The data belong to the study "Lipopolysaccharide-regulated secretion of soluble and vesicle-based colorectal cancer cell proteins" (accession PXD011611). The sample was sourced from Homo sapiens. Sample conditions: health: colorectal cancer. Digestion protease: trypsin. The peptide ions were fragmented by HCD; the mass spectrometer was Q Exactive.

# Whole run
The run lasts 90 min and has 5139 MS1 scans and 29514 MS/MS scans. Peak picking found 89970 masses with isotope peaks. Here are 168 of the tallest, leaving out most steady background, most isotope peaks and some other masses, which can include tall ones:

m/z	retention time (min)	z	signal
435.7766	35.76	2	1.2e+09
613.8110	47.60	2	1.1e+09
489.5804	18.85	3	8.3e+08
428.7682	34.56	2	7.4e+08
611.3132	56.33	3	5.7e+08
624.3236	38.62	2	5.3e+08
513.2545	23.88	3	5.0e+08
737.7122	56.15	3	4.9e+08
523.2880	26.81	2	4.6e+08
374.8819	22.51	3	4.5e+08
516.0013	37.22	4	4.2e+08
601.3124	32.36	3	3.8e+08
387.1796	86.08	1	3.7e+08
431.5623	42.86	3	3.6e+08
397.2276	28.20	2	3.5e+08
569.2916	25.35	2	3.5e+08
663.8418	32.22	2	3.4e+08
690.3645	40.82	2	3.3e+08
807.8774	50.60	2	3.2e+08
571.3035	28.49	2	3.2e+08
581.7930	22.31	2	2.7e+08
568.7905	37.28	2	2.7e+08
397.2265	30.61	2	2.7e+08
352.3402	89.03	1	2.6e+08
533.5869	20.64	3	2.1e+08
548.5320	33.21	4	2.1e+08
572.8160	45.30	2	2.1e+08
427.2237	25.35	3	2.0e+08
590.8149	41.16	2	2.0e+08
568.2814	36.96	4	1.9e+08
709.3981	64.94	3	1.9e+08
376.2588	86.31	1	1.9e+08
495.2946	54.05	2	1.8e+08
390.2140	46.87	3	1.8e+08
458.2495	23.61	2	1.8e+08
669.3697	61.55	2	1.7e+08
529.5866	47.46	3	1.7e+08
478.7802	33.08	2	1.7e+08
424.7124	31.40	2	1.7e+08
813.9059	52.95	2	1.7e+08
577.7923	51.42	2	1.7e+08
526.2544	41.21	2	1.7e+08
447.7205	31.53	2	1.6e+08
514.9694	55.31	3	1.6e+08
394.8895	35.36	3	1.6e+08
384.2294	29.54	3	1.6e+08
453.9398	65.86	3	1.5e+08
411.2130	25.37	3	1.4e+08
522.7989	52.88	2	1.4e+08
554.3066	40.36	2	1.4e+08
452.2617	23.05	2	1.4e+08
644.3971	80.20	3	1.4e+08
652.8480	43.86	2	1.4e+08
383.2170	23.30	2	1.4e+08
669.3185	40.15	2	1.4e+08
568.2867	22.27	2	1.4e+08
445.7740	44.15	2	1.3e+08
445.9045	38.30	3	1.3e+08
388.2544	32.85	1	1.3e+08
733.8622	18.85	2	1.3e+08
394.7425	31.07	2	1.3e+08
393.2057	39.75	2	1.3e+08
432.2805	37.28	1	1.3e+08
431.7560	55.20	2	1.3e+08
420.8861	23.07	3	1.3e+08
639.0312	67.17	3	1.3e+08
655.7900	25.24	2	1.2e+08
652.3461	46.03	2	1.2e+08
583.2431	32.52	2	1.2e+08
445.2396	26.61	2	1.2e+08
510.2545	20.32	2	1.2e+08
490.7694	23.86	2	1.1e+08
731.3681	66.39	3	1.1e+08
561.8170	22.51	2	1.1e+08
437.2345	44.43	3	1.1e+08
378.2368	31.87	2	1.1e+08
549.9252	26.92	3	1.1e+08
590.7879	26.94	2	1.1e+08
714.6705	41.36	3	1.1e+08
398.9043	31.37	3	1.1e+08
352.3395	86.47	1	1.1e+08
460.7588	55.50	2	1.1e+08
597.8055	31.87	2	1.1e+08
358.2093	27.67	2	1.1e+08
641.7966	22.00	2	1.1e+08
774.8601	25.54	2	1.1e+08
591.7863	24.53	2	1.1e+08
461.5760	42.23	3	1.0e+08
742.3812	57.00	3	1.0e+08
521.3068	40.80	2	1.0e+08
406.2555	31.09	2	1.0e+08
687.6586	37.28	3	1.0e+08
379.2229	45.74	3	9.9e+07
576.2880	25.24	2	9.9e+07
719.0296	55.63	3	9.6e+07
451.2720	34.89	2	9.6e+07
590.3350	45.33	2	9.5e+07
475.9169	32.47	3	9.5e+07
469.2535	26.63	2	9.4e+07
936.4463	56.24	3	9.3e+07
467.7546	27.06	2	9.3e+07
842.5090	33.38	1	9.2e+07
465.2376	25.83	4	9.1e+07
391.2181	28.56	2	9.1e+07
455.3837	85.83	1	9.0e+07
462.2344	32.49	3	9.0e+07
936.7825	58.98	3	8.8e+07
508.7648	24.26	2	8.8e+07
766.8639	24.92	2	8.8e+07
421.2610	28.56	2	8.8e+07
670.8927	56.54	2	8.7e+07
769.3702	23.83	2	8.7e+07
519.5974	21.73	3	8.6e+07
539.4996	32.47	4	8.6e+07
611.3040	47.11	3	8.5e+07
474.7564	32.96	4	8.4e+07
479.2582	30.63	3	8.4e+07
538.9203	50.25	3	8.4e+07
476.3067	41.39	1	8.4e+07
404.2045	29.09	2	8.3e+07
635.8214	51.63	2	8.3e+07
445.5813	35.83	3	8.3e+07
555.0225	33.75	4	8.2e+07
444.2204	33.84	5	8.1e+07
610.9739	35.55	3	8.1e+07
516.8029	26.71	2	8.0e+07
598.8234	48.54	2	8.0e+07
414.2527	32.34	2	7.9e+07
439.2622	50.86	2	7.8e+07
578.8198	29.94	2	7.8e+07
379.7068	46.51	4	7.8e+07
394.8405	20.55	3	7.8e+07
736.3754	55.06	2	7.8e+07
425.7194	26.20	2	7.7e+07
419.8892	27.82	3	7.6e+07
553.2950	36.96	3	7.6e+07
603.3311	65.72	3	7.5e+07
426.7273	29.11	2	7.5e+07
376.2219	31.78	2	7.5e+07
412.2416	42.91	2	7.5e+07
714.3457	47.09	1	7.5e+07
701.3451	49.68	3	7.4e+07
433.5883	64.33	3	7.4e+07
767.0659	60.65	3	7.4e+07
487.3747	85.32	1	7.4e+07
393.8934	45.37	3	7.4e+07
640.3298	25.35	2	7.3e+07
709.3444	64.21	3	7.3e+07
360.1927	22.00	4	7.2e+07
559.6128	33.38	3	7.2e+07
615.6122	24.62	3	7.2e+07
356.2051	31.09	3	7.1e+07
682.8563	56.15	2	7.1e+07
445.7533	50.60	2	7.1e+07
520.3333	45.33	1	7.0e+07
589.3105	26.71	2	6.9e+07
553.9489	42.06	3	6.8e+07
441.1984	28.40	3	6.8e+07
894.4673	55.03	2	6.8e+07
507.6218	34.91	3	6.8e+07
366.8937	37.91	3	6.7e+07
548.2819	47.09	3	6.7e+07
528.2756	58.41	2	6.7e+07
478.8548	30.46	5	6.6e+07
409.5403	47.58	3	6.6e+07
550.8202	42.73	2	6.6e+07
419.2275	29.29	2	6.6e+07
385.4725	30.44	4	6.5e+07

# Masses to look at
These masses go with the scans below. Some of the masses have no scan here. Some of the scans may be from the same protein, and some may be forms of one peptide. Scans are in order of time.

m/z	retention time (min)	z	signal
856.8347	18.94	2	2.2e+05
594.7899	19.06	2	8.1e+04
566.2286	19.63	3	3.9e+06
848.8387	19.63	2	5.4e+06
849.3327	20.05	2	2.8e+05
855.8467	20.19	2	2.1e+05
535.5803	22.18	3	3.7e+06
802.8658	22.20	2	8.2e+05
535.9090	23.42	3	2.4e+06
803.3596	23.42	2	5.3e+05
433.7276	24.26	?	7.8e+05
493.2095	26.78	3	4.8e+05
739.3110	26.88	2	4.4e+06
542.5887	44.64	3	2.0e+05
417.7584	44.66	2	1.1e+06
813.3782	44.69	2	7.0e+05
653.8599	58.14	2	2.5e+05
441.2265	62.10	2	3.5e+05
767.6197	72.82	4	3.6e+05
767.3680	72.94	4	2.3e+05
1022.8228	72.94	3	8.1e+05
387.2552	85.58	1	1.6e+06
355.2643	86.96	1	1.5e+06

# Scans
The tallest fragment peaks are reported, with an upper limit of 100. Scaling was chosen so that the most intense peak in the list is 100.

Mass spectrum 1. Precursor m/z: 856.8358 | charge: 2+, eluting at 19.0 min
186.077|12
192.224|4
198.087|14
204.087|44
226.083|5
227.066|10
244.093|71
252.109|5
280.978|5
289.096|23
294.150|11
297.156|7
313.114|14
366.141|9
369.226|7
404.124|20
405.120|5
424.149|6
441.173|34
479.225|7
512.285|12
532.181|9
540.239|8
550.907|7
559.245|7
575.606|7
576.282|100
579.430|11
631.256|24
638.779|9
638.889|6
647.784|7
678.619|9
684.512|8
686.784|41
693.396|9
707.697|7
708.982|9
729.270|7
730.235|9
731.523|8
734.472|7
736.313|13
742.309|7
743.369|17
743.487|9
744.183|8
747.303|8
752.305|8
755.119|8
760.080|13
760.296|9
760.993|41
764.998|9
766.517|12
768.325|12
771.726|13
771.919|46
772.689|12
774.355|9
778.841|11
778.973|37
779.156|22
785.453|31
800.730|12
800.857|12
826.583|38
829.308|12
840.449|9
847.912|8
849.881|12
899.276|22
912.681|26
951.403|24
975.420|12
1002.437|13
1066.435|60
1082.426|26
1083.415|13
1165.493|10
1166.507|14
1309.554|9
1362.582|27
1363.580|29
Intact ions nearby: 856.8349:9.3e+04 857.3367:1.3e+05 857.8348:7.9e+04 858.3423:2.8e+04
First choice: none found

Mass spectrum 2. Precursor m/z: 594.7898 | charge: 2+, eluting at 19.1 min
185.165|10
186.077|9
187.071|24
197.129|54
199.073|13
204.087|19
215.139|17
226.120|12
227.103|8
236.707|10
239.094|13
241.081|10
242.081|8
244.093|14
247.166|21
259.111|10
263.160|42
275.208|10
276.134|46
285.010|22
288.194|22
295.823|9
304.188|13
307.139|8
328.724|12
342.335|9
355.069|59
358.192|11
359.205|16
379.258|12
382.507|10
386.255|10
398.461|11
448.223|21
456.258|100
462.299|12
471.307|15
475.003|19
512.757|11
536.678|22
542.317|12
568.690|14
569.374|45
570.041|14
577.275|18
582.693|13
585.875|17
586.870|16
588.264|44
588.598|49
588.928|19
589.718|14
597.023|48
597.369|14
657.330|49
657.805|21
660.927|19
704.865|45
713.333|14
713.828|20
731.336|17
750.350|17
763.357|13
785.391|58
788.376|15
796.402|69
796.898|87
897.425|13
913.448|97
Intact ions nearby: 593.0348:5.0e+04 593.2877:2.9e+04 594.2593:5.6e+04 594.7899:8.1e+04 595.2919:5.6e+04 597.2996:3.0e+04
First choice: FQQQSNPPSR [firm, 98%]
Annotation: b2-NH3 (259.111); b2 (276.134); y3 (359.205); y8-H2O(2+) (448.223); y4 (456.258); y6 (657.330); y7 (785.391); y8 (913.448)

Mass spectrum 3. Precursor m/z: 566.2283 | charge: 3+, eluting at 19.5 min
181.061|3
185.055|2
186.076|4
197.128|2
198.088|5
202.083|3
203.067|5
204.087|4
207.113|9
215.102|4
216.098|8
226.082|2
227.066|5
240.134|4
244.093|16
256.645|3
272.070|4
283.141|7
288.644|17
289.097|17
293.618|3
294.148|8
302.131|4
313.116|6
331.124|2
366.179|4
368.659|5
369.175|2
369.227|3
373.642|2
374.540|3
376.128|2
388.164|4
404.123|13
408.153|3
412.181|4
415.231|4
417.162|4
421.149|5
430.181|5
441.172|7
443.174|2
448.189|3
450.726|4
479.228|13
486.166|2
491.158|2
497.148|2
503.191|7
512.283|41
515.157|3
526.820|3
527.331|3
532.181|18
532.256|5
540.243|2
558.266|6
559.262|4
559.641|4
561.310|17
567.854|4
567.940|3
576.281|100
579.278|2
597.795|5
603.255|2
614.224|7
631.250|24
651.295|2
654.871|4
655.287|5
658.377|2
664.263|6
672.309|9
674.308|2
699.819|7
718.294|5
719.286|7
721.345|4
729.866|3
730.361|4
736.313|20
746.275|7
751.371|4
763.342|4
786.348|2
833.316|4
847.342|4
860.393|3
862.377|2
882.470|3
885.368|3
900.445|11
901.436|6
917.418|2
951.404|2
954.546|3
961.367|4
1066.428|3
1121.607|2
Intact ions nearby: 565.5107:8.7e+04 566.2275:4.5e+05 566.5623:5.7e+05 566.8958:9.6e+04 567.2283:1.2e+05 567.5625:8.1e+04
First choice: DQC[+57.0215]QVDSQC[+57.0215]PGQM[+15.9949]K [firm, 99%]
Annotation: int DS-H2O (185.055); int DS (203.067); int VD (215.102); a2 (216.098); b2-H2O (226.082); b2-NH3 (227.066); b2 (244.093); y5-CH4SO(2+) (256.645); int PGQ (283.141); y5(2+) (288.644); int QC[+57.0215] (289.097); y2 (294.148); int DSQ-H2O (313.116); int DSQ (331.124); y6(2+) (368.659); a3 (376.128); int C[+57.0215]QV (388.164); b3 (404.123); y4-CH4SO (415.231); int QC[+57.0215]PG (443.174); y4 (479.228); int DSQC[+57.0215] (491.158); int C[+57.0215]QVD (503.191); y5-CH4SO (512.283); b4-NH3 (515.157); b4 (532.181); y5 (576.281); a5 (603.255); b5-NH3 (614.224); b5 (631.250); y6-CH4SO (672.309); y12-H2O(2+) (718.294); y6-NH3 (719.286); y6 (736.313); b6 (746.275); b7 (833.316); y7-NH3 (847.342); y8 (951.404); b8 (961.367); y9 (1066.428)

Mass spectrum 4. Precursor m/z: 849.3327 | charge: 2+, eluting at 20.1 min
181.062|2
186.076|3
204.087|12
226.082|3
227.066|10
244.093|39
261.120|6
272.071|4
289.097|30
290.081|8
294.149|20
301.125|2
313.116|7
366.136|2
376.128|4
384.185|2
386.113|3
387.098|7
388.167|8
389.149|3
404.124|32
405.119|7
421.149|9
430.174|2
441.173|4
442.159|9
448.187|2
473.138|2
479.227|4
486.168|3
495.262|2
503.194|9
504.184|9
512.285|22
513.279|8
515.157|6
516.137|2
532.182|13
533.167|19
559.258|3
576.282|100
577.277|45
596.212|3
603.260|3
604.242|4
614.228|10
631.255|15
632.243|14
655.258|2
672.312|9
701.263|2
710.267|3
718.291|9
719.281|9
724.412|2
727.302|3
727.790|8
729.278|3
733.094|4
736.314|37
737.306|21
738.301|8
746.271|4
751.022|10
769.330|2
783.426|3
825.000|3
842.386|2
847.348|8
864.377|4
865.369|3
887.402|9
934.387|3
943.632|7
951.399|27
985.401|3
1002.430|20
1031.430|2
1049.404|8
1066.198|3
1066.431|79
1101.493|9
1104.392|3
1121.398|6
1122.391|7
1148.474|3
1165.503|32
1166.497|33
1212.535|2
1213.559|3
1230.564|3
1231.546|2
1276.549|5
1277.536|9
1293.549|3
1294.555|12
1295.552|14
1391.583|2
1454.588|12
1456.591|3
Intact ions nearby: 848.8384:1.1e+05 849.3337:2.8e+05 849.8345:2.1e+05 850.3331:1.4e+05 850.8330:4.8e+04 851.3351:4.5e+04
Compared with scan 3, the neutral mass is about 0.99 Da heavier. Recurring here: that scan's b2, b3, y2, y4, y5, y6, y8 and y9. Moved by the same mass: scan 3's b4 to 533.167, b5 to 632.243.
First choice: DQC[+57.0215]Q[+0.9840]VDSQC[+57.0215]PGQM[+15.9949]K [firm, 98%]
Annotation: b2-H2O (226.082); b2-NH3 (227.066); b2 (244.093); int QC[+57.0215] (289.097); int C[+57.0215]Q[+0.9840] (290.081); y2 (294.149); a3 (376.128); b3-H2O (386.113); b3-NH3 (387.098); int C[+57.0215]Q[+0.9840]V (389.149); b3 (404.124); int PGQM[+15.9949] (430.174); y4 (479.227); y5-CH4SO (512.285); b4-H2O (515.157); b4-NH3 (516.137); b4 (533.167); y5-NH3 (559.258); y5 (576.282); a5 (604.242); b5-H2O (614.228); b5 (632.243); y6-CH4SO (672.312); y6-NH3 (719.281); y12(2+) (727.790); y6 (736.314); y7-NH3 (847.348); y7 (864.377); y8-CH4SO (887.402); y8-NH3 (934.387); y8 (951.399); y9-CH4SO (1002.430); y9-NH3 (1049.404); y9 (1066.431); b9 (1122.391); y10-NH3 (1148.474); y10 (1165.503); y10 isotope (1166.497); y11 (1294.555); y11 isotope (1295.552); y12 (1454.588)

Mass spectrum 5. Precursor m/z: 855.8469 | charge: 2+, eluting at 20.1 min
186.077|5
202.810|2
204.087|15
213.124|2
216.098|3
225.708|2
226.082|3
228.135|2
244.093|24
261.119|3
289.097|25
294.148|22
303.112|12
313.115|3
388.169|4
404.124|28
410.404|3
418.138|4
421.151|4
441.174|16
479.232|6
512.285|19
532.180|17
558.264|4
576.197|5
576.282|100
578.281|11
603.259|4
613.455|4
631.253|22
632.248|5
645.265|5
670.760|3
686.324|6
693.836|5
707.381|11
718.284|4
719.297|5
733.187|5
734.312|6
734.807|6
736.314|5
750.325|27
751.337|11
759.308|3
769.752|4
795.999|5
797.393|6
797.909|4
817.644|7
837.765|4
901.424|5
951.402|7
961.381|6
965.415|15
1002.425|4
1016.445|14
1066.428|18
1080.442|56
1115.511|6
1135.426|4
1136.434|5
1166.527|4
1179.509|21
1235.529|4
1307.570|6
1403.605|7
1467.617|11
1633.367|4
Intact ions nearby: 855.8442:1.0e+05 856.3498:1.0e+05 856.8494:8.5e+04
Relative to scan 3, the neutral mass is about 14.02 Da heavier. Recurring here: scan 3's b2, b3, b4, b5, b8, y2, y4 and y5. Moved by the same mass: scan 3's y6 to 750.325, y8 to 965.415, y9 to 1080.442.
First choice: DQC[+57.0215]QVDSQC[+71.0371]PGQM[+15.9949]K [good, 90%]
Annotation: a2 (216.098); b2-H2O (226.082); int QV (228.135); b2 (244.093); int QC[+57.0215] (289.097); y2 (294.148); int QC[+71.0371] (303.112); int C[+57.0215]QV (388.169); b3 (404.124); y4 (479.232); y5-CH4SO (512.285); b4 (532.180); y5 (576.282); a5 (603.259); b5 (631.253); y12(2+) (734.312); y12(2+) isotope (734.807); y6 (750.325); y8-CH4SO (901.424); b8 (961.381); y8 (965.415); y9-CH4SO (1016.445); y9 (1080.442); y10-CH4SO (1115.511); b9 (1135.426); b9 isotope (1136.434); y10 (1179.509); y11 (1307.570); y12-CH4SO (1403.605); y12 (1467.617)

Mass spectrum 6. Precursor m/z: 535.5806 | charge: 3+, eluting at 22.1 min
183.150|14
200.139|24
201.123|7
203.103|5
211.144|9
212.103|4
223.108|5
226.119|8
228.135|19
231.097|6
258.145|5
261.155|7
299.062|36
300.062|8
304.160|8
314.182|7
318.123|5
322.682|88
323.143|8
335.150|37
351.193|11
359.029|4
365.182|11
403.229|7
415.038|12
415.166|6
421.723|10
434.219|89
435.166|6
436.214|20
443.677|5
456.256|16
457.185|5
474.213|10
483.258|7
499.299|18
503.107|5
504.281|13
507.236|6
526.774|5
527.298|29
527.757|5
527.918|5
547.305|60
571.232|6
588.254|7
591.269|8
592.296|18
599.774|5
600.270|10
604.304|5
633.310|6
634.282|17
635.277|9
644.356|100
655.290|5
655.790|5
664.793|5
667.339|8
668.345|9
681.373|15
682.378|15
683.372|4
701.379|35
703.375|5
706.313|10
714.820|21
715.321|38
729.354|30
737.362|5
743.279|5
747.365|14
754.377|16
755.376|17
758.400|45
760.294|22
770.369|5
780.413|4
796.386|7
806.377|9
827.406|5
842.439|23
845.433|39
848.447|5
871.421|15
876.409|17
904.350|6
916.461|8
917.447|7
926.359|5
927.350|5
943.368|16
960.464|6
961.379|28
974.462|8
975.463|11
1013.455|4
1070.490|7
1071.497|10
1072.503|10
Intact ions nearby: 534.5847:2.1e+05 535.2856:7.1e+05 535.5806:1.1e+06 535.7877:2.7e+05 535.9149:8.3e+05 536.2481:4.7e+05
First choice: KNAC[+57.0215]NGDSGGPLVC[+57.0215]R [firm, 99%]
Annotation: int PL-CO (183.150); int PL (211.144); int GGP (212.103); b2-NH3 (226.119); b3 (314.182); y2-NH3 (318.123); y5(2+) (322.682); b6(2+) (323.143); y2 (335.150); y6(2+) (351.193); b8-H2O(2+) (415.166); y3 (434.219); b9-H2O(2+) (443.677); b4-NH3 (457.185); b4 (474.213); y4 (547.305); b5-NH3 (571.232); b5 (588.254); y5 (644.356); y6 (701.379); b7-NH3 (743.279); y7 (758.400); y8 (845.433); b9 (904.350); b10-H2O (943.368); y9 (960.464); b10 (961.379)
Further peaks fit a co-eluting peptide: NIIHGSDSVK (2+, m/z 535.29): b2 (228.135); y6 (592.296); y7 (729.354); b7 (737.362); y8 (842.439)

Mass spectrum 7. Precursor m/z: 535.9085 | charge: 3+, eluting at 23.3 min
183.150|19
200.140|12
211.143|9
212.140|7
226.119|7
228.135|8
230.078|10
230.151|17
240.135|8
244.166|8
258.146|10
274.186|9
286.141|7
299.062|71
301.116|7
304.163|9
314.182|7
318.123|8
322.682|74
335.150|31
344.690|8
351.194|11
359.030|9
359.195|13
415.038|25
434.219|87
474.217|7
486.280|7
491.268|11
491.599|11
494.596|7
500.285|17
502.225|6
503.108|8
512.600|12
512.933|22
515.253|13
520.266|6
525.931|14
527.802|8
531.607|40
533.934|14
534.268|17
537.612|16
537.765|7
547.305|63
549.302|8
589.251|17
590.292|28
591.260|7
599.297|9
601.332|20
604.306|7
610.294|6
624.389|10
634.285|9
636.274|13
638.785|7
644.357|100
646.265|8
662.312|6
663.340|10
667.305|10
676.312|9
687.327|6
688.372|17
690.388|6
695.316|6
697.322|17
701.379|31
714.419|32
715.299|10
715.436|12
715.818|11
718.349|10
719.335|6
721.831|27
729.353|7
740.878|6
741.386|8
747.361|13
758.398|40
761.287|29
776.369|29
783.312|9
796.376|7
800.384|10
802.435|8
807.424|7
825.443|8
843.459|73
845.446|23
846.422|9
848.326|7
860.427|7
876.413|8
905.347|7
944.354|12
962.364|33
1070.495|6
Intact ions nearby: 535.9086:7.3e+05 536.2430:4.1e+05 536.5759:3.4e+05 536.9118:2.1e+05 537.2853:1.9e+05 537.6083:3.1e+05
Compared with scan 6, this peptide measures about 0.98 Da heavier. Shared peaks include scan 6's y3, y4, y5, y5(2+), y6, y6(2+), y7 and y8. Shifted by that mass: that scan's b5 to 589.251, b9 to 905.347, b10 to 962.364.
First choice: KNAC[+57.0215]N[+0.9840]GDSGGPLVC[+57.0215]R [firm, 98%]
Annotation: b2-NH3 (226.119); b3 (314.182); y2-NH3 (318.123); y5(2+) (322.682); y2 (335.150); y6(2+) (351.194); y3 (434.219); b4 (474.217); y4 (547.305); b5 (589.251); y5 (644.357); b6 (646.265); y6 (701.379); y7 (758.398); b7 (761.287); y8 (845.446); b8 (848.326); b9 (905.347); b10-H2O (944.354); b10 (962.364)

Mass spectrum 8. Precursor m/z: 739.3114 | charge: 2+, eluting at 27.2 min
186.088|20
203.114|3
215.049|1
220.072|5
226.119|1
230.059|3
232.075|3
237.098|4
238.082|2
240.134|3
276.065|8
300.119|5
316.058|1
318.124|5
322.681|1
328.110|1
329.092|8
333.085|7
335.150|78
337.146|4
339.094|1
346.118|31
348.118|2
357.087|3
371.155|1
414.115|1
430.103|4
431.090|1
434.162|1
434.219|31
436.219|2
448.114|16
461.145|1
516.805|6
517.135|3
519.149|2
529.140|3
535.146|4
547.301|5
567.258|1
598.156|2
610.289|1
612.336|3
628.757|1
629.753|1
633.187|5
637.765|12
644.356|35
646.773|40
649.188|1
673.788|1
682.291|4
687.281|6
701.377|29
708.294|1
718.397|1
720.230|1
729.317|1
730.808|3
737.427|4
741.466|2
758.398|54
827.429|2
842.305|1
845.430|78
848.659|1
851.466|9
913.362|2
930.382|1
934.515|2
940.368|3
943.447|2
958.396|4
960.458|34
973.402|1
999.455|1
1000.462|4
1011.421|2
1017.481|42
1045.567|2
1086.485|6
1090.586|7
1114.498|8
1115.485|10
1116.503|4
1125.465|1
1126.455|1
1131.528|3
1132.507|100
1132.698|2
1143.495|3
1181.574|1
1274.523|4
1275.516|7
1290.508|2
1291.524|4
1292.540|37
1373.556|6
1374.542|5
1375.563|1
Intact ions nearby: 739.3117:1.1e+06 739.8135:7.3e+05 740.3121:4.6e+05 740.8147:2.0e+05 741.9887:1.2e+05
Relative to scan 7, the neutral mass is about 128.10 Da lighter. The peaks in common include scan 7's y2, y3, y4, y5, y6, y7 and y8. Moved by the same mass: that scan's b3 to 186.088 (b2 here), b4 to 346.118 (b3 here), b5 to 461.145 (b4 here), b8 to 720.230 (b7 here).
First choice: NAC[+57.0215]N[+0.9840]GDSGGPLVC[+57.0215]R [firm, 99%]
Annotation: b2 (186.088); int AC[+57.0215] (232.075); int C[+57.0215]N[+0.9840] (276.065); a3 (318.124); b3-H2O (328.110); b3-NH3 (329.092); int C[+57.0215]N[+0.9840]G (333.085); y2 (335.150); b3 (346.118); y3 (434.219); int C[+57.0215]N[+0.9840]GD (448.114); b4 (461.145); y4 (547.301); y12-H2O(2+) (637.765); y5 (644.356); y12(2+) (646.773); y13(2+) (682.291); y6 (701.377); b7 (720.230); y7 (758.398); y8 (845.430); y9 (960.458); y10-NH3 (1000.462); y10 (1017.481); y11-H2O (1114.498); y11-NH3 (1115.485); b12-H2O (1125.465); b12-NH3 (1126.455); y11 (1132.507); y12-H2O (1274.523); y12-NH3 (1275.516); y12 (1292.540)

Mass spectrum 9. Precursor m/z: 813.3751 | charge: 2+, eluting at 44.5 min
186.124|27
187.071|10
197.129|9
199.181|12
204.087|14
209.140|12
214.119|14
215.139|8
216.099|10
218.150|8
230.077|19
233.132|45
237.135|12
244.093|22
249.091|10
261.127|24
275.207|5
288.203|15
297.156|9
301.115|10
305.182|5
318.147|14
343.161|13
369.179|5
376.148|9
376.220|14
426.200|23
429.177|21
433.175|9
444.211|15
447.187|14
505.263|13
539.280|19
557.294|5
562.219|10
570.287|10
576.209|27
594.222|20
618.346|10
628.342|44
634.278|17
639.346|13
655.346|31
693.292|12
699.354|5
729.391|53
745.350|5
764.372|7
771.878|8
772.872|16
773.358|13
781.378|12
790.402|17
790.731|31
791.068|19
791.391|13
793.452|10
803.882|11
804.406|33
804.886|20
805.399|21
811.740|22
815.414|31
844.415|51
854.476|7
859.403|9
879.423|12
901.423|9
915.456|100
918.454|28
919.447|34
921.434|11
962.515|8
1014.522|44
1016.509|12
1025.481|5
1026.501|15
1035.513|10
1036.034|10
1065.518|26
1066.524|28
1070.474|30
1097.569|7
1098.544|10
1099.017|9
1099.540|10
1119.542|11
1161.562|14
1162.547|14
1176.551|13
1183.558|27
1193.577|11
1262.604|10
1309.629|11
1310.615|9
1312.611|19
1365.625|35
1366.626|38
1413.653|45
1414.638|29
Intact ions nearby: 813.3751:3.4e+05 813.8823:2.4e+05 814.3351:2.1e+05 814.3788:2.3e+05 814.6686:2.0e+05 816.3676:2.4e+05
First choice: M[+15.9949]LGDQFNGELEASAK [firm, 99%]
Annotation: b2-CH4SO (197.129); y2 (218.150); a2 (233.132); b2 (261.127); y3 (305.182); b3 (318.147); b4-CH4SO (369.179); y4 (376.220); b4 (433.175); y5 (505.263); y6 (618.346); p-CH4SO(2+) (781.378); y8 (804.406); y9-NH3 (901.423); y9 (918.454); y10 (1065.518); y10 isotope (1066.524); y11-NH3 (1176.551); y11 (1193.577); y13 (1365.625); y13 isotope (1366.626)

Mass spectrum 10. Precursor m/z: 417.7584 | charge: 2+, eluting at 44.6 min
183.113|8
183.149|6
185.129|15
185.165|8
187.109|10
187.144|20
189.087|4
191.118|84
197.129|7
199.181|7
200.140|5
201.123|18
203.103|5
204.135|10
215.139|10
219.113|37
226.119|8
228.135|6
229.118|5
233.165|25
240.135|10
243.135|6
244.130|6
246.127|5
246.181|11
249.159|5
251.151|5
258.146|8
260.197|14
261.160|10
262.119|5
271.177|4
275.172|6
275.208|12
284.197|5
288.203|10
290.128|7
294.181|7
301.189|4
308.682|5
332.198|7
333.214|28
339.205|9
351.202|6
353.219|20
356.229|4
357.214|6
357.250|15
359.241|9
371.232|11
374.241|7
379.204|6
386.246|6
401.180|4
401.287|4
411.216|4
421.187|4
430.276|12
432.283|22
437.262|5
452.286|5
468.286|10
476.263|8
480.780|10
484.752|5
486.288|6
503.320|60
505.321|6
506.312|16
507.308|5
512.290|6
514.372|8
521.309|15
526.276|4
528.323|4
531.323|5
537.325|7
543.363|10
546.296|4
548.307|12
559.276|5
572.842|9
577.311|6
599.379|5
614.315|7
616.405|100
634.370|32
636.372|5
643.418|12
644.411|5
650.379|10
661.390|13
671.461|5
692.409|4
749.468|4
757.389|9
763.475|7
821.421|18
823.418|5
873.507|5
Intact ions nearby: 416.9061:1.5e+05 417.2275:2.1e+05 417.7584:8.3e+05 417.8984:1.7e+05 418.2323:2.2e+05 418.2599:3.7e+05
First choice: AFLAVSVK [firm, 99%]
Annotation: a2 (191.118); b2 (219.113); int AVS-H2O (240.135); y2 (246.181); int AVS (258.146); int LAV (284.197); b3 (332.198); y3 (333.214); int AVSV (357.214); int LAVS (371.232); y4 (432.283); y5 (503.320); y6-NH3 (599.379); y6 (616.405); y7 (763.475)

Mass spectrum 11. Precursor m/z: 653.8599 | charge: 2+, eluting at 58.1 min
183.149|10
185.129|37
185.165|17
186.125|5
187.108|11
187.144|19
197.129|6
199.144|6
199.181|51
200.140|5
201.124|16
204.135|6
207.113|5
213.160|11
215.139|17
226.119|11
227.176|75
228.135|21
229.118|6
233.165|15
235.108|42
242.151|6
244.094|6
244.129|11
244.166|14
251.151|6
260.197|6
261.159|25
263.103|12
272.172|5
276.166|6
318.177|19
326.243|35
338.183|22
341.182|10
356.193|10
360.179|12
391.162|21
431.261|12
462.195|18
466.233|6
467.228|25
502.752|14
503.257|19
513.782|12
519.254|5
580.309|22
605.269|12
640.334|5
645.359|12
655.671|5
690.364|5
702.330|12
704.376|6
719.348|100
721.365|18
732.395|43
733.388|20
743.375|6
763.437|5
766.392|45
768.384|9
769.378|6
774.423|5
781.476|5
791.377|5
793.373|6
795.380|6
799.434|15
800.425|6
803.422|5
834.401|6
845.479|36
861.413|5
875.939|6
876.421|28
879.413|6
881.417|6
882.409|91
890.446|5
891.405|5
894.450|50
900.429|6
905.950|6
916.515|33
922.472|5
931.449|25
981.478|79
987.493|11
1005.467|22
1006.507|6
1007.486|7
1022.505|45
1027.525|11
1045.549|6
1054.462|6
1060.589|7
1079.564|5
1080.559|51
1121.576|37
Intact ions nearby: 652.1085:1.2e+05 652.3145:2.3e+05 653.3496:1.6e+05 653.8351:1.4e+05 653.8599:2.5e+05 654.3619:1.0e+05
First choice: unassigned

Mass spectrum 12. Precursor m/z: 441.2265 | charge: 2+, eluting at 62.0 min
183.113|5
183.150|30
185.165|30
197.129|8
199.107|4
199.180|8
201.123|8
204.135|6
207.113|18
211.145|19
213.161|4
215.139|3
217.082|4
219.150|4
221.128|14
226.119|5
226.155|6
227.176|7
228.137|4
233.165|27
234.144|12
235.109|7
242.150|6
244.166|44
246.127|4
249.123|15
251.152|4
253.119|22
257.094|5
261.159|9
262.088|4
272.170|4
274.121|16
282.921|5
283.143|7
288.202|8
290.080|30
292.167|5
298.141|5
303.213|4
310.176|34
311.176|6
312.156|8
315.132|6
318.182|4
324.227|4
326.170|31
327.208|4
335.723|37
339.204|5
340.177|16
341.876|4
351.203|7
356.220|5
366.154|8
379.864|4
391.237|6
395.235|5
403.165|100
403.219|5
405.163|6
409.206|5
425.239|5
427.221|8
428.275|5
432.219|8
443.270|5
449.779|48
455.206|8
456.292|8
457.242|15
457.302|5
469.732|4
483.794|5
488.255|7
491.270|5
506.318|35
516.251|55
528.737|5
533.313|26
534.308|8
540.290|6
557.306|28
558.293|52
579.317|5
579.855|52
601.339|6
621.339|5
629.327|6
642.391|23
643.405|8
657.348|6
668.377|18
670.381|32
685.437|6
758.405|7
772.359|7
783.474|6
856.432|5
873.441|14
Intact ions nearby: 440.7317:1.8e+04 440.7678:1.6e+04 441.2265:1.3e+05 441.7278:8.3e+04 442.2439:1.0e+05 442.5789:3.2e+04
First choice: IC[+57.0215]ELLFS [good, 85%]; alternatively something else [speculative, 15%]
Annotation: y2-H2O (235.109); a2 (246.127); y2 (253.119); b2 (274.121); b3 (403.165); p-H2O(2+) (432.219); a4 (488.255); b4 (516.251); a5 (601.339); b5 (629.327); b6-H2O (758.405)

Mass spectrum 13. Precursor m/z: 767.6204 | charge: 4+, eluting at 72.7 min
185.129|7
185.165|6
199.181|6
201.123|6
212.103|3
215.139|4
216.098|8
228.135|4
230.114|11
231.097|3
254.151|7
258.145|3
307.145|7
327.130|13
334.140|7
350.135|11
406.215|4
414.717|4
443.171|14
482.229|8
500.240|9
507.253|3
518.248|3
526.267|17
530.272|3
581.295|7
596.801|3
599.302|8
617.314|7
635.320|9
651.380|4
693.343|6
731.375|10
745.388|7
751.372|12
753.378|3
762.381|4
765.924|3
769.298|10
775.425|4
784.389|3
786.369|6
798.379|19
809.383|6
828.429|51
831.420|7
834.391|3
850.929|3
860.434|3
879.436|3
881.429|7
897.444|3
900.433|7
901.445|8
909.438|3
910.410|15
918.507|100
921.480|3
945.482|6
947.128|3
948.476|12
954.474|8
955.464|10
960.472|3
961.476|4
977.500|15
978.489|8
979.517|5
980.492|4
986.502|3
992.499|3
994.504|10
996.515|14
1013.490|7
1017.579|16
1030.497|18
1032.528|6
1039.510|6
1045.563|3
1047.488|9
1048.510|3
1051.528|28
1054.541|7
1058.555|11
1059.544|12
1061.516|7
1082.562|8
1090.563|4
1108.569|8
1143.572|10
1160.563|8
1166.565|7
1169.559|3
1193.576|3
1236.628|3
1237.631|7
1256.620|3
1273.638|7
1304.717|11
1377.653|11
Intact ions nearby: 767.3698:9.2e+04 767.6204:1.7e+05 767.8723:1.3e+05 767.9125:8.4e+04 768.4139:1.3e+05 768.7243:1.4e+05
First choice: GTLQGLVSWGTFPC[+57.0215]GQPNDPGVYTQVC[+57.0215]K at M+1 [good, 90%]
Annotation: b3-H2O (254.151); y2 (307.145); y3 (406.215); y9(2+) (526.267); y5-H2O (617.314); y5 (635.320); b7-H2O (651.380); y6 (798.379); y7-H2O (879.436); y7 (897.444); y16(2+) (910.410); y8 (954.474); y9 (1051.528); b11-H2O (1082.562); y10 (1166.565); y12 (1377.653)

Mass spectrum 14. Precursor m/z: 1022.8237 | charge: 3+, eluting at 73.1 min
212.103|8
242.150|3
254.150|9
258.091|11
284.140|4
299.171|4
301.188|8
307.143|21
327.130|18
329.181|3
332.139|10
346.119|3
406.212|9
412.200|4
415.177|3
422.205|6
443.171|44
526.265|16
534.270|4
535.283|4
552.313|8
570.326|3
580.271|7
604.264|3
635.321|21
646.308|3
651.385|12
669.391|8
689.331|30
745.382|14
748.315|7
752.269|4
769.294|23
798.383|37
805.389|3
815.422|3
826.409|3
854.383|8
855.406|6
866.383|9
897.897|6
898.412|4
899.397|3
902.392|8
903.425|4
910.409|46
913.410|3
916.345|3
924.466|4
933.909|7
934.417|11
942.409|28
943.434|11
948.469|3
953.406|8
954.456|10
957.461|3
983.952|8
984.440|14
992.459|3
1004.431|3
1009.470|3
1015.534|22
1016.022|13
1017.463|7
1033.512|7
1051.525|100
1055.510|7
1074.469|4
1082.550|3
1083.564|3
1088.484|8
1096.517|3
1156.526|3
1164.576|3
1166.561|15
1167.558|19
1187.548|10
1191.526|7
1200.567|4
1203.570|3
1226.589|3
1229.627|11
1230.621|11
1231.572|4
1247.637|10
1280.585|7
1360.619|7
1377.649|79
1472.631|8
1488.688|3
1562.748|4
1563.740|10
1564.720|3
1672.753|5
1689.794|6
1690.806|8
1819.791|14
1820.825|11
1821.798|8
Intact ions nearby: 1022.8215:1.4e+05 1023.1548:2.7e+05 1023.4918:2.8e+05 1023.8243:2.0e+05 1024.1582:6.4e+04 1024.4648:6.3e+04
First choice: GTLQGLVSWGTFPC[+57.0215]GQPNDPGVYTQVC[+57.0215]K [firm, 99%]
Annotation: int PN (212.103); int LQ (242.150); b3-H2O (254.150); int PC[+57.0215] (258.091); int LQG (299.171); y2 (307.143); int PND (327.130); int TQV (329.181); int C[+57.0215]GQ (346.119); y3 (406.212); int PC[+57.0215]GQ (443.171); y9(2+) (526.265); y4 (534.270); b6-H2O (552.313); b6 (570.326); int PNDPGV (580.271); y5 (635.321); b7-H2O (651.385); b7 (669.391); y12(2+) (689.331); y6 (798.383); y16(2+) (910.409); y8 (954.456); y17(2+) (983.952); y9-H2O (1033.512); y9 (1051.525); b11-H2O (1082.550); b11-NH3 (1083.564); y10 (1166.561); y10 isotope (1167.558); b12-H2O (1229.627); b12-NH3 (1230.621); b12 (1247.637); y11 (1280.585); y12-NH3 (1360.619); y12 (1377.649); y13-NH3 (1488.688); y14 (1562.748); b16-NH3 (1672.753); b16 (1689.794); b16 isotope (1690.806); y16 (1819.791)

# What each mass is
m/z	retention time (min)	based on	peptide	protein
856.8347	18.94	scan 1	unassigned	-
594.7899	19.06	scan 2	FQQQSNPPSR	TANC1
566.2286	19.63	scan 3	DQC[+57.0215]QVDSQC[+57.0215]PGQM[+15.9949]K	WFDC2
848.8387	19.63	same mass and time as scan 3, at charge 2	DQC[+57.0215]QVDSQC[+57.0215]PGQM[+15.9949]K	WFDC2
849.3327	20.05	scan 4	DQC[+57.0215]Q[+0.9840]VDSQC[+57.0215]PGQM[+15.9949]K	WFDC2
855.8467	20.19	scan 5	DQC[+57.0215]QVDSQC[+71.0371]PGQM[+15.9949]K	WFDC2
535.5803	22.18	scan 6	KNAC[+57.0215]NGDSGGPLVC[+57.0215]R	KLK7
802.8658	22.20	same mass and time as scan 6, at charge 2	KNAC[+57.0215]NGDSGGPLVC[+57.0215]R	KLK7
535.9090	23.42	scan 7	KNAC[+57.0215]N[+0.9840]GDSGGPLVC[+57.0215]R	KLK7
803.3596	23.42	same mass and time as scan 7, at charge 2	KNAC[+57.0215]N[+0.9840]GDSGGPLVC[+57.0215]R	KLK7
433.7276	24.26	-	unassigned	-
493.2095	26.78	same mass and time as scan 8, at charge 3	NAC[+57.0215]N[+0.9840]GDSGGPLVC[+57.0215]R	KLK7
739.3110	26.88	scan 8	NAC[+57.0215]N[+0.9840]GDSGGPLVC[+57.0215]R	KLK7
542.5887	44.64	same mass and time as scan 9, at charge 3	M[+15.9949]LGDQFNGELEASAK	BCL2L15
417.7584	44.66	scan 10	AFLAVSVK	BCL2L15
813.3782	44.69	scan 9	M[+15.9949]LGDQFNGELEASAK	BCL2L15
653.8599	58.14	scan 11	unassigned	-
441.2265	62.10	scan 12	IC[+57.0215]ELLFS	PMM2
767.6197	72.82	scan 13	GTLQGLVSWGTFPC[+57.0215]GQPNDPGVYTQVC[+57.0215]K at M+1	KLK7
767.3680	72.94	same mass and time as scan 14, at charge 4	GTLQGLVSWGTFPC[+57.0215]GQPNDPGVYTQVC[+57.0215]K	KLK7
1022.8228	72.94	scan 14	GTLQGLVSWGTFPC[+57.0215]GQPNDPGVYTQVC[+57.0215]K	KLK7
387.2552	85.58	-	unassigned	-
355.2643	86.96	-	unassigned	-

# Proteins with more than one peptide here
- Scans 6, 7, 8, 13 and 14: 3 peptides of Kallikrein-7 (KLK7, P49862). These scans cover residues 198-240 of its 253 residues.
- Scans 9 and 10: 2 peptides of Bcl-2-like protein 15 (BCL2L15, Q5TBC7). These scans cover residues 59-73 and 111-118 of its 163 residues.